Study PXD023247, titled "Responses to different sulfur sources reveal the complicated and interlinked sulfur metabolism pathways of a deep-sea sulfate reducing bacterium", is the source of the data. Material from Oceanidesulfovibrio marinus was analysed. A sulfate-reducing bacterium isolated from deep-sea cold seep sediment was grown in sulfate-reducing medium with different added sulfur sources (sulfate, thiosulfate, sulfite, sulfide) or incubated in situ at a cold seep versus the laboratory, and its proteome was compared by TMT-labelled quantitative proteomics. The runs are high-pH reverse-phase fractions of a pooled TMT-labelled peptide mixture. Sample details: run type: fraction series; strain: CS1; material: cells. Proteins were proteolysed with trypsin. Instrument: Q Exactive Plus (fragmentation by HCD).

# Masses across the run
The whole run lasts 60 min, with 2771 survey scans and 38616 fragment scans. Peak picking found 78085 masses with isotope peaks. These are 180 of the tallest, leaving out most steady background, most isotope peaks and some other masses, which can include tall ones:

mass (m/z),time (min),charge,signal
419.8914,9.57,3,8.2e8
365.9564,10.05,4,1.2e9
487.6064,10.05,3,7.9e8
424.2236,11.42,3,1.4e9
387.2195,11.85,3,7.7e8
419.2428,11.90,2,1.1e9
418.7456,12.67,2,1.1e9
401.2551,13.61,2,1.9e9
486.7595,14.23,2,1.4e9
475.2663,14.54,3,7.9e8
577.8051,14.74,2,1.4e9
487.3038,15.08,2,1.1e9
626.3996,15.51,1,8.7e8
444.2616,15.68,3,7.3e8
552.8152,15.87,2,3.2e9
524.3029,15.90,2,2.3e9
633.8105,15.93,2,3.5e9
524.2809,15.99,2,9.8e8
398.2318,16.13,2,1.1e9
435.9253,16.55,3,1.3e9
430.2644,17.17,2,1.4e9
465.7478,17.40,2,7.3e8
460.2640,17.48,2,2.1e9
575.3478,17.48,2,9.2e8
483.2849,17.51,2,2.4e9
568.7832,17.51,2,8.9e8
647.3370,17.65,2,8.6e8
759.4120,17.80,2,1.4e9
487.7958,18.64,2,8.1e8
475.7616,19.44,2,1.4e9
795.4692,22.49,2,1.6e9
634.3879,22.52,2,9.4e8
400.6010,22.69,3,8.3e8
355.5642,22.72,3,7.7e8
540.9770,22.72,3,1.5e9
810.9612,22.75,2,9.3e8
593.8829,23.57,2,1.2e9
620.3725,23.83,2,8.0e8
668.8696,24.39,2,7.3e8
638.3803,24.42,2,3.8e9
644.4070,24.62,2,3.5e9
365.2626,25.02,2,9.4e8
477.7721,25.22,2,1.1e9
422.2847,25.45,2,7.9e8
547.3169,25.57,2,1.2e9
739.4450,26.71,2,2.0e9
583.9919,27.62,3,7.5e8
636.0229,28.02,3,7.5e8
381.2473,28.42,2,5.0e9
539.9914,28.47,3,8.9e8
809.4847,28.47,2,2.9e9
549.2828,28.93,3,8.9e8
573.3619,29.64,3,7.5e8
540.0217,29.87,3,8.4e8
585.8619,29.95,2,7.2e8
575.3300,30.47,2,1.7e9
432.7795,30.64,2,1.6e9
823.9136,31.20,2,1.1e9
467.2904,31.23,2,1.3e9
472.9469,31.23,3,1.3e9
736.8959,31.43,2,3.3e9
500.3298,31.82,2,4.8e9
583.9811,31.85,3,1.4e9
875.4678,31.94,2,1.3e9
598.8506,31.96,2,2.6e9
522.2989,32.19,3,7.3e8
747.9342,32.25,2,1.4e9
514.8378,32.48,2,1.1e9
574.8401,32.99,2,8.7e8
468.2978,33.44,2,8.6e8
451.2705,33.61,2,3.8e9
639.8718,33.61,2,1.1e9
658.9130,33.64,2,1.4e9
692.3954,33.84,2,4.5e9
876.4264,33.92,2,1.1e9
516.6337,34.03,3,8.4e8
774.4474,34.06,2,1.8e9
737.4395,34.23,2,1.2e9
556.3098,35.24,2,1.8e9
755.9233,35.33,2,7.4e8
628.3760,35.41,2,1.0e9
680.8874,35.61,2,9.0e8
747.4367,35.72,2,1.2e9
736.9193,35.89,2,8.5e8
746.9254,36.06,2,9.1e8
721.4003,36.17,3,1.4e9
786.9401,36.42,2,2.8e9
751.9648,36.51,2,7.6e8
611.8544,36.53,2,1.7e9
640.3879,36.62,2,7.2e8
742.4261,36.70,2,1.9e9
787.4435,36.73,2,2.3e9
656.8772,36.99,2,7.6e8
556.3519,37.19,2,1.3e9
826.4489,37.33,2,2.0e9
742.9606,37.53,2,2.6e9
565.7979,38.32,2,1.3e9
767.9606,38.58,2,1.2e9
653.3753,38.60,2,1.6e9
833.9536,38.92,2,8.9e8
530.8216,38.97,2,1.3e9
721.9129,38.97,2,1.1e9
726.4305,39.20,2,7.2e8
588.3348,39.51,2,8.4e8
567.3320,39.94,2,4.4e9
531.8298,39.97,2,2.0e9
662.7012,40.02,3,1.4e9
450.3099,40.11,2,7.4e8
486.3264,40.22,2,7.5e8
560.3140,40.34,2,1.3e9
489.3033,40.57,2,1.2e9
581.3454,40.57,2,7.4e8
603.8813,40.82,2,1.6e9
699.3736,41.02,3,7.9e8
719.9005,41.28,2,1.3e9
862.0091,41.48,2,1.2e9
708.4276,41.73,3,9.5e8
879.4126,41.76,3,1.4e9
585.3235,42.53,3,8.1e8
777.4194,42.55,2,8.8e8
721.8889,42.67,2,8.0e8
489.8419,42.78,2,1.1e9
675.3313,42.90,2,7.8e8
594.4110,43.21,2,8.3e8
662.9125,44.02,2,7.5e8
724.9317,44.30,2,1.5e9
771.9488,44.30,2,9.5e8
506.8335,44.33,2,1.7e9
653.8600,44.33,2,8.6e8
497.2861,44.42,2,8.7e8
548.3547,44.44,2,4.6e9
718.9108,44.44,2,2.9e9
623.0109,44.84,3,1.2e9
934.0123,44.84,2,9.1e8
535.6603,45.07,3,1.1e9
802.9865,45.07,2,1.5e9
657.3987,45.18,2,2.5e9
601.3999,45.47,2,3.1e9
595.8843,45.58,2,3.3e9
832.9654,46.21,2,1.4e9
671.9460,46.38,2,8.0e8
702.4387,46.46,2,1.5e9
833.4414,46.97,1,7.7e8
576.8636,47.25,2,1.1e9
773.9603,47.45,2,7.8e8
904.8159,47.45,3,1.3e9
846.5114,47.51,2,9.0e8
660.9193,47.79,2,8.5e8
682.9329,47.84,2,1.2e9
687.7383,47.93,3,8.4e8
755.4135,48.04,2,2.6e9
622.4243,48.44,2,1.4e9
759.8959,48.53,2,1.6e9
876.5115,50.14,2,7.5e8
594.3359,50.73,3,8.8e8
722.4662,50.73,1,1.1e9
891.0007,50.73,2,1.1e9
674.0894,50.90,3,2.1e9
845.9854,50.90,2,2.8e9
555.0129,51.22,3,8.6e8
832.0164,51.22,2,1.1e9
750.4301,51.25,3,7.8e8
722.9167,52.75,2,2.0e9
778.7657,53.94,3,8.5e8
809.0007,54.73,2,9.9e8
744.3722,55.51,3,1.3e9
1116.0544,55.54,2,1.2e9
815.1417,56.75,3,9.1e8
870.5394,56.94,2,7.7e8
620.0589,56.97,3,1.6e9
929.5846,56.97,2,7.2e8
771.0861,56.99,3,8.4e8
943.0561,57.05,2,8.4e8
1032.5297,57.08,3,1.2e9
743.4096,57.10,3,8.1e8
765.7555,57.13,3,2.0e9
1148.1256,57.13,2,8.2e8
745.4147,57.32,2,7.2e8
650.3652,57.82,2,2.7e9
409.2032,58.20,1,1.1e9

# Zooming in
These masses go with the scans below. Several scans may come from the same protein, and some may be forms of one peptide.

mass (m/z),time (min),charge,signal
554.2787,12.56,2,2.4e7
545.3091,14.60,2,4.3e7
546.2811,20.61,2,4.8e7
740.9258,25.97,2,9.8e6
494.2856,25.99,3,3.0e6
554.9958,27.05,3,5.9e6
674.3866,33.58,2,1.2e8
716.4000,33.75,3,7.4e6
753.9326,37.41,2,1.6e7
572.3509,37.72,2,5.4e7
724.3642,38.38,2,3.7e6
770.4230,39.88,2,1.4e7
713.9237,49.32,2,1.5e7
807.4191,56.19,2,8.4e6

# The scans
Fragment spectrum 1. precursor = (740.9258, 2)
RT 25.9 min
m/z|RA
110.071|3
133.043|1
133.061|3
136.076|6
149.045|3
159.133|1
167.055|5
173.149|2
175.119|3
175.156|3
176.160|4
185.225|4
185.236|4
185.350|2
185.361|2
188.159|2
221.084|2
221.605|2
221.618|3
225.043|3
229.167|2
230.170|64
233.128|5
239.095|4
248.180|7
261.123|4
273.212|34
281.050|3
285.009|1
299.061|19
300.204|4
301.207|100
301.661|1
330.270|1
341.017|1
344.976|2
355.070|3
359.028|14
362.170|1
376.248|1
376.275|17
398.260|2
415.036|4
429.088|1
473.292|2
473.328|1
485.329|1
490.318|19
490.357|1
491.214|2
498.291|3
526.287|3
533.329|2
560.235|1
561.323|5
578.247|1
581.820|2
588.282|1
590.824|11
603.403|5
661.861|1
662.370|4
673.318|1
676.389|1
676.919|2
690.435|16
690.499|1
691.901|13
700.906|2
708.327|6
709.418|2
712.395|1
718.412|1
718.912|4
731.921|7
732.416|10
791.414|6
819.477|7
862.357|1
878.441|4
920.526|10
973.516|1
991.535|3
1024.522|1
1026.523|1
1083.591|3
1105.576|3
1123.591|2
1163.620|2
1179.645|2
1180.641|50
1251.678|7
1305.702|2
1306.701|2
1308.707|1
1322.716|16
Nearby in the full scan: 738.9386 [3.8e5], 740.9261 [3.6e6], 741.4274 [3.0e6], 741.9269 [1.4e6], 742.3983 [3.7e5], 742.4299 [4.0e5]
Peak assignments:
imm. Y	136.076
tag ion	230.170
internal PY-CO	233.128
internal PY	261.123
a1	273.212
b1	301.207
internal PYT	362.170
y1	376.275
b2	398.260
y2-NH3	473.292
y2	490.318
internal PYTE	491.214
a3	533.329
b3	561.323
internal PYTES	578.247
y8-H2O^2	581.820
y8^2	590.824
y3	603.403
b4	662.370
y4	690.435
p-H2O^2	731.921
p-NH3^2	732.416
b5	791.414
y5	819.477
b6	878.441
y6	920.526
b7-H2O	973.516
b7	991.535
y7	1083.591
b8	1105.576
y8-NH3	1163.620
y8	1180.641
Peptide candidates:
  (tmt)-APYTESINK(tmt) (prob. 0.99)

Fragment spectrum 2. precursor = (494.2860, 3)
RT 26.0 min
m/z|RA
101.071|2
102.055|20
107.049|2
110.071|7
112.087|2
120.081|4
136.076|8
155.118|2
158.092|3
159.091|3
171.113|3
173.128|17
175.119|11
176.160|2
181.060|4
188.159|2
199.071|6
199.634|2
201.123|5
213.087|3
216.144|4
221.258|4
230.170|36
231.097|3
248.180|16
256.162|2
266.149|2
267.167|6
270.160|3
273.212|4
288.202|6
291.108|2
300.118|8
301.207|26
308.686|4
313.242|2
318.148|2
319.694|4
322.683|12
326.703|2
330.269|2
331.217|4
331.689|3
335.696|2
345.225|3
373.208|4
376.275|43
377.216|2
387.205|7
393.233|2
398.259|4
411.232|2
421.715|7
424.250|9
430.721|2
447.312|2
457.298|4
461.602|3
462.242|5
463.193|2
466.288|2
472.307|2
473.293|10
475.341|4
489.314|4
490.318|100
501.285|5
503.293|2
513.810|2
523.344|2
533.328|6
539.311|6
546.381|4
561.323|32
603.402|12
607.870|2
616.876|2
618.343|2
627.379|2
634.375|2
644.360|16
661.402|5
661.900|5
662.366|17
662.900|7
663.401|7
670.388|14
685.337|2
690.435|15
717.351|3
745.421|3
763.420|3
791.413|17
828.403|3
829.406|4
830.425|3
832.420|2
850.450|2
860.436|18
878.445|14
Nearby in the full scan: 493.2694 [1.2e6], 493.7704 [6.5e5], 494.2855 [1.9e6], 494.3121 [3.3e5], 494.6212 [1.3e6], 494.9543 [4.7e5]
Same neutral mass as scan 1, at another charge and at about the same time. Shared peaks include that scan's b3, b4, b5, b6, y1, y2, y3 and y4.
Peak assignments:
imm. E	102.055
imm. Y	136.076
internal SI-CO	173.128
internal SI	201.123
internal TE-H2O	213.087
tag ion	230.170
internal TE	231.097
a1	273.212
b1	301.207
y1	376.275
b2	398.259
y2-H2O	472.307
y2-NH3	473.293
y2	490.318
a3	533.328
b3	561.323
y3	603.402
a4	634.375
b4-H2O	644.360
b4	662.366
y4	690.435
a5	763.420
b5	791.413
a6	850.450
b6-H2O	860.436
b6	878.445
Peptide candidates:
  (tmt)-APYTESINK(tmt) (prob. 0.99)

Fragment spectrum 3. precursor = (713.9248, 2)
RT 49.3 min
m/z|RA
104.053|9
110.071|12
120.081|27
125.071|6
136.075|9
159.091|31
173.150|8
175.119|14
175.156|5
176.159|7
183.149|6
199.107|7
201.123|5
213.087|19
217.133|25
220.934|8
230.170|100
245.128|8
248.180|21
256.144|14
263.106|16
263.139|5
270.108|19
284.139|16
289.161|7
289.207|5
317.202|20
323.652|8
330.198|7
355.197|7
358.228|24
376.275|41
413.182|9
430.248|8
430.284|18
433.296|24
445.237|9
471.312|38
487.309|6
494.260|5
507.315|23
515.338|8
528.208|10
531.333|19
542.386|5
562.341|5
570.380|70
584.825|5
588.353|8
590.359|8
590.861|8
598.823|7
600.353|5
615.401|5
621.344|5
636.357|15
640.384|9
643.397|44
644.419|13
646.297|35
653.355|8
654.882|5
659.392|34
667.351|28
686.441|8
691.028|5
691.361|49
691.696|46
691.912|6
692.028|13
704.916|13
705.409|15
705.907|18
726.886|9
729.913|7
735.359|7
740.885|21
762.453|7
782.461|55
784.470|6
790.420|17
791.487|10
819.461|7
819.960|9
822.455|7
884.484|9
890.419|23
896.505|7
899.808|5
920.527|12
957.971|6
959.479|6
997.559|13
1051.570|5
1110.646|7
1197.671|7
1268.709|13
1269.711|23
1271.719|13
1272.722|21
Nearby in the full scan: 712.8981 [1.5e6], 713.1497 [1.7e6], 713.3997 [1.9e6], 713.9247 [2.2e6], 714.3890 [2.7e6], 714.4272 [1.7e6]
Peak assignments:
imm. M	104.053
imm. F	120.081
tag ion	230.170
a1	289.207
b1	317.202
y1	376.275
b2	430.284
y2	507.315
b3	531.333
y3	636.357
b4	644.419
p-H2O^2	704.916
p-NH3^2	705.409
p-NH3^2 13C	705.907
b5	791.487
y5	896.505
b6	920.527
y6	997.559
b7	1051.570
y7	1110.646
Peptide candidates:
  (tmt)-SLTLFEMK(tmt) (prob. 0.99)

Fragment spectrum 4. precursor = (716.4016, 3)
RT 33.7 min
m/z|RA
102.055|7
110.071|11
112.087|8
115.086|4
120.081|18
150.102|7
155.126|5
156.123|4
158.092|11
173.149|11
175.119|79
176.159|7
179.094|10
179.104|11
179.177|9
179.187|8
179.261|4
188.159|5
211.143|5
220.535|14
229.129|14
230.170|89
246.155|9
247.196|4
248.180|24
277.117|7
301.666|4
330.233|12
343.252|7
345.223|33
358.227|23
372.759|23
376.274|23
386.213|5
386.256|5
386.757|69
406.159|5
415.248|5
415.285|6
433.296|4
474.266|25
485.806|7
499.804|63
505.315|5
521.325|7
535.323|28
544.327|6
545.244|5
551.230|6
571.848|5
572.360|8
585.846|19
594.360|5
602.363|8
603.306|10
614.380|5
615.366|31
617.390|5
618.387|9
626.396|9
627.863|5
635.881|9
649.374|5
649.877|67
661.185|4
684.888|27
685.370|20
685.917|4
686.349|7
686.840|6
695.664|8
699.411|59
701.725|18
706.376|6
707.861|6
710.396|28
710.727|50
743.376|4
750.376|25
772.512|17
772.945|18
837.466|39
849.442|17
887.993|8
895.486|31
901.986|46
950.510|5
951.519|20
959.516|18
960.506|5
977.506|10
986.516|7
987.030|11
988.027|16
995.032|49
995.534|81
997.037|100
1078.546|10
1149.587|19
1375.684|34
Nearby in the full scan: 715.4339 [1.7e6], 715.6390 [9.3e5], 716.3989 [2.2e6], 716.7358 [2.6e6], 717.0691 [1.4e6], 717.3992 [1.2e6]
Peak assignments:
imm. E	102.055
imm. R-NH3	112.087
imm. F	120.081
y1-NH3	158.092
y1	175.119
y2-NH3	229.129
tag ion	230.170
y2	246.155
internal FE	277.117
a1	330.233
y3	345.223
b1	358.227
b3^2	386.757
internal FEE	406.159
b2	415.248
internal GK(tmt)	415.285
y4	474.266
b5^2	499.804
b6^2	535.323
b7^2	585.846
y5	603.306
b8^2	649.877
b9^2	699.411
p-H2O^3	710.396
p-NH3^3	710.727
y6	750.376
b3	772.512
b10^2	772.945
b11^2	837.466
y7	849.442
y14^2	895.486
b12^2	901.986
b13^2	951.519
y8	977.506
b14^2	987.030
y9	1078.546
y10	1149.587
y12	1375.684
Peptide candidates:
  (tmt)-QGK(tmt)PEATQVFEEVAR (prob. 0.99)

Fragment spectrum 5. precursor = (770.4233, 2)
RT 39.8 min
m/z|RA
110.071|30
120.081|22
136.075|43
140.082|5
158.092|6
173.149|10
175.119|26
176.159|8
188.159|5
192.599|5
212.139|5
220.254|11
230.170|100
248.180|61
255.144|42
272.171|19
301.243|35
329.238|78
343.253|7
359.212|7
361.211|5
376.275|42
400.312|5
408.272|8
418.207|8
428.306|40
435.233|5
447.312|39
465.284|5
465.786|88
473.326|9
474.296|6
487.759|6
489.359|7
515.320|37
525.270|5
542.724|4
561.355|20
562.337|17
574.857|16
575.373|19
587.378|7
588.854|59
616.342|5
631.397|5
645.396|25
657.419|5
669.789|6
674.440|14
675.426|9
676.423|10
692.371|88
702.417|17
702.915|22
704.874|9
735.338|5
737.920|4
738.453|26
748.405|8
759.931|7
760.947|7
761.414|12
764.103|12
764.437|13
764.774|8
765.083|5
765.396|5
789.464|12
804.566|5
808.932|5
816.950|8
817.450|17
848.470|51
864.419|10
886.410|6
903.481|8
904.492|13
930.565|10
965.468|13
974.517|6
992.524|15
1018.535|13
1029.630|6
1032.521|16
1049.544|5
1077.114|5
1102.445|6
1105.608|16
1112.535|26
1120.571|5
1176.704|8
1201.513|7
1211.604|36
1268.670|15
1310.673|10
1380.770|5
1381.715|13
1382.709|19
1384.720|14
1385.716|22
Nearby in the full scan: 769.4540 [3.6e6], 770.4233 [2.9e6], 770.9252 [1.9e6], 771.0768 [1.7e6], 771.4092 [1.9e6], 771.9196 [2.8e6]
Peak assignments:
imm. F	120.081
imm. Y	136.075
y1-NH3	158.092
y1	175.119
tag ion	230.170
y2-NH3	255.144
y2	272.171
a1	301.243
b1	329.238
a2	400.312
y3-NH3	418.207
b2	428.306
y3	435.233
b3	575.373
b4	676.423
y6	692.371
p-H2O^2	761.414
b6	848.470
y8	864.419
y9	965.468
b8-H2O	974.517
b8	992.524
b9	1105.608
y10	1112.535
y11	1211.604
b10	1268.670
Peptide candidates:
  (tmt)-VVFTGDSGLYPR (prob. 0.99)

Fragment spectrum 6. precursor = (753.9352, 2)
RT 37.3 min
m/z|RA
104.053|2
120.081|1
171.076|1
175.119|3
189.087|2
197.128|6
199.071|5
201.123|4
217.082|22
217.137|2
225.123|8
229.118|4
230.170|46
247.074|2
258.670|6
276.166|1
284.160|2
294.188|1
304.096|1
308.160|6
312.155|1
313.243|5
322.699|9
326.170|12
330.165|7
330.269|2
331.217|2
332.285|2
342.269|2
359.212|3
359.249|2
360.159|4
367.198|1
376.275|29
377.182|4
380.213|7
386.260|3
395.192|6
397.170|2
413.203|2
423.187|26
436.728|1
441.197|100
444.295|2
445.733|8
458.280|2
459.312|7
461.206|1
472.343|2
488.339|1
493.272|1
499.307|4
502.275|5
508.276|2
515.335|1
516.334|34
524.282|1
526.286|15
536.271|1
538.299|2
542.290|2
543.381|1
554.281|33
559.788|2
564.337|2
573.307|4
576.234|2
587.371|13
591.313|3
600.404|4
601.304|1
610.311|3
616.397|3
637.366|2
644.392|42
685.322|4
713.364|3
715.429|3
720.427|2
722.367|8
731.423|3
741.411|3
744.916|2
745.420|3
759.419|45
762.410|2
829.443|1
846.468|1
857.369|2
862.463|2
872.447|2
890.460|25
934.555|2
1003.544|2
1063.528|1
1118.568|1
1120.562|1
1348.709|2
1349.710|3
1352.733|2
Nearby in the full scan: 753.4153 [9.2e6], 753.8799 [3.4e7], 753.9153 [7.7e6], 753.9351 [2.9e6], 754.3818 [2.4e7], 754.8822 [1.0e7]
Peak assignments:
tag ion	230.170
a1	331.217
b1	359.212
y1-NH3	359.249
y1	376.275
b2	458.280
b3	573.307
y4	720.427
p-NH3^2	745.420
y6	934.555
Peptide candidates:
  (tmt)-EVDTLAC(cam)LK(tmt) (prob. 0.90)

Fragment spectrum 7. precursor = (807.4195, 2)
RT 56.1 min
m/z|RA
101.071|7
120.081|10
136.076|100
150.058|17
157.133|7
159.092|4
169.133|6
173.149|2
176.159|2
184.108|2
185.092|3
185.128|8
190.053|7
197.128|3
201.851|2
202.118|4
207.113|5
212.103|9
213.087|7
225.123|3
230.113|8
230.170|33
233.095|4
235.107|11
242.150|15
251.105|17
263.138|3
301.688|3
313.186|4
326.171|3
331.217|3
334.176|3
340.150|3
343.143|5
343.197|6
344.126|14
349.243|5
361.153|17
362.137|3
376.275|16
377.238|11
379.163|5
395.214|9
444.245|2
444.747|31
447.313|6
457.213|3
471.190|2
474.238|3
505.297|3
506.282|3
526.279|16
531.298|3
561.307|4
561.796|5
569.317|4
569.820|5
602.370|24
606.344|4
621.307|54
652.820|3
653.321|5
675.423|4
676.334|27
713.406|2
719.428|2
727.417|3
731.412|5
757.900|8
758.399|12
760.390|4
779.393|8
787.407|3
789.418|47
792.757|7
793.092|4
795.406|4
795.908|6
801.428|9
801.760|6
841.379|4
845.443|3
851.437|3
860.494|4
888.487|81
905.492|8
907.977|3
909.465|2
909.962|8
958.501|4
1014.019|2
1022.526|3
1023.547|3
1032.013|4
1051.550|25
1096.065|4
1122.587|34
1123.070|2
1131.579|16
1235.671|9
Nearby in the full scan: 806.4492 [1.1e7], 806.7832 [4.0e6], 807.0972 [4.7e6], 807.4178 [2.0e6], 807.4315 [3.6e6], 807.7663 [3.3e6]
Peak assignments:
imm. Q	101.071
imm. Y	136.076
y1	150.058
internal AL-CO	157.133
internal AL	185.128
internal QT-CO	202.118
internal YA-CO	207.113
internal QT-H2O	212.103
internal QT	230.113
tag ion	230.170
y2-H2O	233.095
internal YA	235.107
internal LQ	242.150
y2	251.105
internal VY	263.138
internal ALQ	313.186
b1	331.217
internal VYA	334.176
internal LQT	343.197
y3-H2O	361.153
y3-NH3	362.137
y3	379.163
y4-H2O	474.238
b3	561.307
b4	676.334
b5	789.418
a6	860.494
b6	888.487
b7	1051.550
b8	1122.587
b9	1235.671
Peptide candidates:
  (tmt)-TTEDIVYALQTM (prob. 0.99)

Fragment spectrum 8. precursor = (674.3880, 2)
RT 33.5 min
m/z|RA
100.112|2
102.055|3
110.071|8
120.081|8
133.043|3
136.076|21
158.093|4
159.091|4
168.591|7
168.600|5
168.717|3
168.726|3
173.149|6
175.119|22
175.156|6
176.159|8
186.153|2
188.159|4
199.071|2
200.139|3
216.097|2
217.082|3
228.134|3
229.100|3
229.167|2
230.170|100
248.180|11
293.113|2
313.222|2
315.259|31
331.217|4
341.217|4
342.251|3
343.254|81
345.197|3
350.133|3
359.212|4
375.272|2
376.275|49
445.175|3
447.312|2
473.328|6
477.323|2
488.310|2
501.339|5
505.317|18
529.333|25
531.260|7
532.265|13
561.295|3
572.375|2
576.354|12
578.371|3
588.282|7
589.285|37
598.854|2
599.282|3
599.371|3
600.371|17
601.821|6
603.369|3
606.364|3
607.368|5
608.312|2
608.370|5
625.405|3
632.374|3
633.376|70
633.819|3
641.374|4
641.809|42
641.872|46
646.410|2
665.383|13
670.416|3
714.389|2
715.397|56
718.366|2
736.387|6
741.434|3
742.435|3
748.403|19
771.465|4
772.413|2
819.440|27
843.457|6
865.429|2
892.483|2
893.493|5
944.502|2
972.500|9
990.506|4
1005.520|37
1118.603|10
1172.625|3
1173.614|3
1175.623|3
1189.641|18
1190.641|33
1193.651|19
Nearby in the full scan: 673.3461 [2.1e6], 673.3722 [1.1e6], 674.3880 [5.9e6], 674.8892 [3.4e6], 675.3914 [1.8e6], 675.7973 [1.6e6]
Peak assignments:
imm. E	102.055
imm. W	159.091
tag ion	230.170
a1	315.259
b1	343.254
y1	376.275
a2	501.339
y2	505.317
b2	529.333
a3	572.375
y3	576.354
b3	600.371
y4	633.376
p-H2O^2	665.383
b4	715.397
y5	748.403
b5	772.413
y6	819.440
b6	843.457
a7	944.502
b7	972.500
y7	1005.520
Peptide candidates:
  (tmt)-LWADGAEK(tmt) (prob. 0.99)

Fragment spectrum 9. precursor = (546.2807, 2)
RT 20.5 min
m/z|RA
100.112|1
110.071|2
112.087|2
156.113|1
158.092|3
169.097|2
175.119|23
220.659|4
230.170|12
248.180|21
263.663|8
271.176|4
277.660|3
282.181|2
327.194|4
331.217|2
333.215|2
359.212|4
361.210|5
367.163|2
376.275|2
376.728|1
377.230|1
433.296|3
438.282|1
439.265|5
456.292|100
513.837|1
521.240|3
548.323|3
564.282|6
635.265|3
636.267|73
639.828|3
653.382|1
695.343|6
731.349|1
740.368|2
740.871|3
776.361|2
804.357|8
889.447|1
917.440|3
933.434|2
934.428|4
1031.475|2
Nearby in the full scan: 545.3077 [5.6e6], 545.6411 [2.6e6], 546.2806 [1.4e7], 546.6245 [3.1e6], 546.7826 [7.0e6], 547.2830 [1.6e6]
Peak assignments:
imm. R-NH3	112.087
y1-NH3	158.092
internal PA	169.097
y1	175.119
tag ion	230.170
y2-NH3	271.176
internal PAI	282.181
a1	333.215
b1	361.210
y4-H2O	438.282
y4-NH3	439.265
y4	456.292
b2	521.240
b3	636.267
y6	731.349
a5	776.361
b5	804.357
a6	889.447
b6	917.440
Peptide candidates:
  (tmt)-MC(cam)DPAIR (prob. 0.98)

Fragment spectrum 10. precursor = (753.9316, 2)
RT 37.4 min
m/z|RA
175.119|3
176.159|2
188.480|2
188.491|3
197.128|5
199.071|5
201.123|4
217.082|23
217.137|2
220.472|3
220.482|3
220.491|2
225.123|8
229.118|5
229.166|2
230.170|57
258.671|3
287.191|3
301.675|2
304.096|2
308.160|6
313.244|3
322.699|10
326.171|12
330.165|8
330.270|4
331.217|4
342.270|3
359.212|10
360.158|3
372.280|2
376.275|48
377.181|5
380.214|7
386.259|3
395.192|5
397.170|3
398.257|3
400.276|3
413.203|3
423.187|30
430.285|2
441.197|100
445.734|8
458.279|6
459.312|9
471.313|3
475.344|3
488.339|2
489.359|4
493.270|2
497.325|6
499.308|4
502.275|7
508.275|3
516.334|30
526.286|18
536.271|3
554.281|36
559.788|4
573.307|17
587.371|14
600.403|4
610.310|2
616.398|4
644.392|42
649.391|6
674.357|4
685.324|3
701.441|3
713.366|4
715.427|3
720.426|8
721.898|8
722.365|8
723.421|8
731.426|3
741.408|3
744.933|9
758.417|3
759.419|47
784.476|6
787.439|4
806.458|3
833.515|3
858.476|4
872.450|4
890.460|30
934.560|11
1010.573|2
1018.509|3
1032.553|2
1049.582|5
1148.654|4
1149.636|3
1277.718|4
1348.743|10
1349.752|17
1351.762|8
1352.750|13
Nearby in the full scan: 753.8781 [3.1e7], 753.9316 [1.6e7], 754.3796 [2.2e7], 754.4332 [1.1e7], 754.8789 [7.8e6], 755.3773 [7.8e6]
The same precursor as scan 6 and at about the same time. The peaks in common include scan 6's b1, b2, b3, y1, y4 and y6.
Peak assignments:
tag ion	230.170
a1	331.217
b1	359.212
y1	376.275
a2	430.285
b2	458.279
y2	489.359
b3	573.307
y3	649.391
b4	674.357
y4	720.426
p-H2O^2	744.933
b5	787.439
y5	833.515
b6	858.476
y6	934.560
b7	1018.509
y7-NH3	1032.553
y7	1049.582
y8	1148.654
Peptide candidates:
  (tmt)-EVDTLAC(cam)LK(tmt) (prob. 0.99)

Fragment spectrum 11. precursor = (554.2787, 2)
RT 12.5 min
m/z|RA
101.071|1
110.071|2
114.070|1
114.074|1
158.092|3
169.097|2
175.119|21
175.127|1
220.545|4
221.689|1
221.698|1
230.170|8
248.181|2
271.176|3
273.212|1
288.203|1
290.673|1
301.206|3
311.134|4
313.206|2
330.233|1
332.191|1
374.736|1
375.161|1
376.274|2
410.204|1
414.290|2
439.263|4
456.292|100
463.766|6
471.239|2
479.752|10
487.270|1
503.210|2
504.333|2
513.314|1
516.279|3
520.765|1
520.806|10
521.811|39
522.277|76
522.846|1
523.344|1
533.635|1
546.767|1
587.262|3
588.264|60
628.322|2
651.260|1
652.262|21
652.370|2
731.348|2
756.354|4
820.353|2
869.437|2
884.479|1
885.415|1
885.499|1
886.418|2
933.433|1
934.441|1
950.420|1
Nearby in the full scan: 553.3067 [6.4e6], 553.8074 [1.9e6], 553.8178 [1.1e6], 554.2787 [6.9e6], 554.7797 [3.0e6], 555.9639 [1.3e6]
Against scan 9, the neutral mass is about 16.00 Da heavier. Recurring here: that scan's y1, y4 and y6. Moved by the same mass: that scan's b3 to 652.262, b5 to 820.353, b6 to 933.433.
Peak assignments:
y1-NH3	158.092
y1	175.119
tag ion	230.170
y2-NH3	271.176
y2	288.203
y4-NH3	439.263
y4	456.292
p-CH4SO^2	522.277
b3-CH4SO	588.264
b3	652.262
y6	731.348
b5-CH4SO	756.354
b5	820.353
b6-CH4SO	869.437
b6	933.433
b6 13C	934.441
Peptide candidates:
  (tmt)-M(ox)C(cam)DPAIR (prob. 0.95)

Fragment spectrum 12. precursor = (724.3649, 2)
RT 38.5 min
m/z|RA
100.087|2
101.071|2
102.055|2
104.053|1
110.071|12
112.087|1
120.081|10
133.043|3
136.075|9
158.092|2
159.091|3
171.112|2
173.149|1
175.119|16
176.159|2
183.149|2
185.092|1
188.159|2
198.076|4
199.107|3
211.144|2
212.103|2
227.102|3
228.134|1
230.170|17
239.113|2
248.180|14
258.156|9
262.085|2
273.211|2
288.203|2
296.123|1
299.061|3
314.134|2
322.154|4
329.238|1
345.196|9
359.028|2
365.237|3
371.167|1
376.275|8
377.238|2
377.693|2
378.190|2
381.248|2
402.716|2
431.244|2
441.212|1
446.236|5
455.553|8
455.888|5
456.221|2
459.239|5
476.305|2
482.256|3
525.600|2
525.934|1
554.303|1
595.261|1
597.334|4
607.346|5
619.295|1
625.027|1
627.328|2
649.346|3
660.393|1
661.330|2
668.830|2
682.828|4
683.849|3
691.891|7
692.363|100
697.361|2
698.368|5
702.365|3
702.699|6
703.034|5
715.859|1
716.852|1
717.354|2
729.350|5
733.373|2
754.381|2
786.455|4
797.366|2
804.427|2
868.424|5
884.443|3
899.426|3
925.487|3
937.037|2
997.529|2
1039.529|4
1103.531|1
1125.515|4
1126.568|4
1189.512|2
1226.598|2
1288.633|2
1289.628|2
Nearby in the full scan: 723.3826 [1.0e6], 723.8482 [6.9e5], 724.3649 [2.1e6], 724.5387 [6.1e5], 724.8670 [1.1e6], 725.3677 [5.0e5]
Peak assignments:
imm. E	102.055
imm. M	104.053
imm. R-NH3	112.087
y1-NH3	158.092
imm. W	159.091
y1	175.119
tag ion	230.170
y2-CH4SO	258.156
y2	322.154
b1	345.196
a2	431.244
b2	459.239
b4	627.328
p-CH4SO^2	692.363
b5	698.368
b6	884.443
y8-CH4SO	925.487
b7	997.529
y9-CH4SO	1039.529
y9	1103.531
b8	1126.568
Peptide candidates:
  (tmt)-DNPAAWLEM(ox)R (prob. 0.90)

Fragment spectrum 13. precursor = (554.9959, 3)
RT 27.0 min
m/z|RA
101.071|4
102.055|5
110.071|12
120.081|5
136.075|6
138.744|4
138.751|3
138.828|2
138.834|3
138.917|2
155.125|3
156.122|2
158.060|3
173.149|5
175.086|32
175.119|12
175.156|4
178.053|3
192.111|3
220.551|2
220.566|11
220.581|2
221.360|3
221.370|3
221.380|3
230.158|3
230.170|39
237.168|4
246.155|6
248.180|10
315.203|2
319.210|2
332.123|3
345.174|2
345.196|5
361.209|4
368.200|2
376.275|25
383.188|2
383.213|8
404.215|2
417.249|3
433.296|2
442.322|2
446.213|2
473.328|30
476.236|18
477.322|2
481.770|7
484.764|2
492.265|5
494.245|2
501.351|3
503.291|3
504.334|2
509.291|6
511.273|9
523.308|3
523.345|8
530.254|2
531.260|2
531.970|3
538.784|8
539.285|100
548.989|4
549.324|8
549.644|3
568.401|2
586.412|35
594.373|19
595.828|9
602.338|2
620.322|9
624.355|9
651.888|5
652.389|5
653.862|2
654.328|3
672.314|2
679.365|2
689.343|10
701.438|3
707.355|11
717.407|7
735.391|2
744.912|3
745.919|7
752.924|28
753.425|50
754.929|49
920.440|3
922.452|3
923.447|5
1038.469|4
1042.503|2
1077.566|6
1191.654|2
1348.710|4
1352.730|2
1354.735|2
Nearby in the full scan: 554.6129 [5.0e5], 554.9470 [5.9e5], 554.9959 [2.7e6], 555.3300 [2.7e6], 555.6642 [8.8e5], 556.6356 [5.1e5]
Peak assignments:
imm. E	102.055
tag ion	230.170
y2^2	237.168
b1	361.209
y1	376.275
b3^2	417.249
y2	473.328
b2	476.236
b4^2	481.770
b5^2	539.285
p-H2O^3	548.989
p-NH3^3	549.324
y3-H2O	568.401
y3	586.412
y6^2	594.373
b6^2	595.828
internal DK(tmt)E	602.338
y7^2	651.888
y7^2 13C	652.389
y4	701.438
b5	1077.566
Peptide candidates:
  (tmt)-MDK(tmt)EDLPK(tmt) (prob. 0.99)

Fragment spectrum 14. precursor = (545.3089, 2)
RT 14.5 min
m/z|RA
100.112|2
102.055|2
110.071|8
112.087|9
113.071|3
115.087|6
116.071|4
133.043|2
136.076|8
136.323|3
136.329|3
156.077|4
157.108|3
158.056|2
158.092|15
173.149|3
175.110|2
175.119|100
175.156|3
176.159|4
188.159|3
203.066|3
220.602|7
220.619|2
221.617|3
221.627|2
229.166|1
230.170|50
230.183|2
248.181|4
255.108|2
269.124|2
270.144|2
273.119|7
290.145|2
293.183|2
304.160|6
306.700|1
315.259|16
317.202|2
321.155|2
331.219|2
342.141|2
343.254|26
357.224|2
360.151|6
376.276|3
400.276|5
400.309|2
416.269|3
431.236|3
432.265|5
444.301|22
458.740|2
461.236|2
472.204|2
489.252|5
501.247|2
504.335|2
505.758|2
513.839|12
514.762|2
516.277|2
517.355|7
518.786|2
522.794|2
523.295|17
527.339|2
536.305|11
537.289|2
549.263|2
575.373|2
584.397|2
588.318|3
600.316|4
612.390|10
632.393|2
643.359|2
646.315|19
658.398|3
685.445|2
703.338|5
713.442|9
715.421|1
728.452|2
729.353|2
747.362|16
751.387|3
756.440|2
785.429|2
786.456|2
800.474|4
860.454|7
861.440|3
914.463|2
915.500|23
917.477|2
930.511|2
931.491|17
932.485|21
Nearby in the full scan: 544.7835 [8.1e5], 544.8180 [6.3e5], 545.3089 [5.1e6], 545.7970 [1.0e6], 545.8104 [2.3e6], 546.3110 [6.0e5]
Peak assignments:
imm. R-NH3	112.087
y1-H2O	157.108
y1-NH3	158.092
y1	175.119
internal SD	203.066
tag ion	230.170
internal TPA	270.144
y2-NH3	273.119
y2	290.145
a1	315.259
b1	343.254
y3-NH3	360.151
b2	444.301
internal PATSD	472.204
p-H2O^2	536.305
y5	549.263
a4	584.397
b4	612.390
y6	646.315
a5	685.445
b5	713.442
y7-H2O	729.353
y7	747.362
b6	800.474
b7	915.500
Peptide candidates:
  (tmt)-ITPATSDR (prob. 0.95)

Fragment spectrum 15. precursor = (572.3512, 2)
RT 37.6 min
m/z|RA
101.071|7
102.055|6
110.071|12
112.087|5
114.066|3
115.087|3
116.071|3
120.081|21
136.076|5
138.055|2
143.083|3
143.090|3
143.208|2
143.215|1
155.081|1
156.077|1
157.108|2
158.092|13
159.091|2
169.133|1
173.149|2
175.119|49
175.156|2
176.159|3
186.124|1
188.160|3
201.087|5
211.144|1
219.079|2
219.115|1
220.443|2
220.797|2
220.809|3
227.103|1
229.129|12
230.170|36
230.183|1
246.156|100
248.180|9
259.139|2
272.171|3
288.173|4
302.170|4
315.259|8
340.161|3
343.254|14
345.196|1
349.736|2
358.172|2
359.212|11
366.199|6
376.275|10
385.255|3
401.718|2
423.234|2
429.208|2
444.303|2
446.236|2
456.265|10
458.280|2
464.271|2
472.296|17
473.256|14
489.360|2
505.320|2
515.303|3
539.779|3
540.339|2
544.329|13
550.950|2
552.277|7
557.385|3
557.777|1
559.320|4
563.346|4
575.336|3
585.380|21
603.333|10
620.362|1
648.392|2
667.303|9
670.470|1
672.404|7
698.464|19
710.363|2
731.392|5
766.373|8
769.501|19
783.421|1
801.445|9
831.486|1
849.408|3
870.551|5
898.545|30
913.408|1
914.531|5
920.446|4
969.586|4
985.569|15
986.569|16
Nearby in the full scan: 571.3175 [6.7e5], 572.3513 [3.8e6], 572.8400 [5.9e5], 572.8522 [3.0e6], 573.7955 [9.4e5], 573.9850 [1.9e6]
Peak assignments:
imm. E	102.055
imm. R-NH3	112.087
y1-H2O	157.108
y1-NH3	158.092
y1	175.119
internal AE	201.087
y2-NH3	229.129
tag ion	230.170
y2	246.156
a1	315.259
b1	343.254
y3-NH3	358.172
y4-NH3	429.208
a2	444.303
y4	446.236
b2	472.296
a3	557.385
y5	559.320
p-H2O^2	563.346
b3	585.380
a4	670.470
y6	672.404
b4	698.464
b5	769.501
y7	801.445
a6	870.551
b6	898.545
b7	969.586
Peptide candidates:
  (tmt)-LEIIAEAR (prob. 0.85)
  (tmt)-LELIAEAR (prob. 0.15)

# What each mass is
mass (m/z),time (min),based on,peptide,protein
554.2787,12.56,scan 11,(tmt)-M(ox)C(cam)DPAIR,Mannitol dehydrogenase family protein (A0ABX6NG03)
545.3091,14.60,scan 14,(tmt)-ITPATSDR,Mannitol dehydrogenase family protein (A0ABX6NG03)
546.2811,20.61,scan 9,(tmt)-MC(cam)DPAIR,Mannitol dehydrogenase family protein (A0ABX6NG03)
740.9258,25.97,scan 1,(tmt)-APYTESINK(tmt),mtnA
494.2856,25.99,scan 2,(tmt)-APYTESINK(tmt),mtnA
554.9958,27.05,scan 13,(tmt)-MDK(tmt)EDLPK(tmt),MBL fold metallo-hydrolase (A0ABX6NCK7)
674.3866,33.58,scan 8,(tmt)-LWADGAEK(tmt),Mannitol dehydrogenase family protein (A0ABX6NG03)
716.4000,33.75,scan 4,(tmt)-QGK(tmt)PEATQVFEEVAR,MBL fold metallo-hydrolase (A0ABX6NCK7)
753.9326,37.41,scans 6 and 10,(tmt)-EVDTLAC(cam)LK(tmt),MBL fold metallo-hydrolase (A0ABX6NCK7)
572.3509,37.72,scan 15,(tmt)-LEIIAEAR,mtnA
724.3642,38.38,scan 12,(tmt)-DNPAAWLEM(ox)R,Mannitol dehydrogenase family protein (A0ABX6NG03)
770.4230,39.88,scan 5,(tmt)-VVFTGDSGLYPR,MBL fold metallo-hydrolase (A0ABX6NCK7)
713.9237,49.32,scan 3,(tmt)-SLTLFEMK(tmt),MBL fold metallo-hydrolase (A0ABX6NCK7)
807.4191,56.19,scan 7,(tmt)-TTEDIVYALQTM,mtnA

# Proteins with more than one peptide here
- Scans 1, 2, 7 and 15: 3 peptides of Methylthioribose-1-phosphate isomerase (mtnA, A0A6P1ZH20). These scans cover residues 33-44, 85-92 and 337-345 of its 352 residues.
- Scans 3, 4, 5, 6, 10 and 13: 5 peptides of MBL fold metallo-hydrolase (E8L03_03655, A0ABX6NCK7). These scans cover residues 344-358, 423-430, 628-635, 718-729 and 893-901 of its 972 residues.
- Scans 8, 9, 11, 12 and 14: 4 peptides of Mannitol dehydrogenase family protein (E8L03_11675, A0ABX6NG03). These scans cover residues 119-125, 232-239, 443-452 and 475-482 of its 492 residues.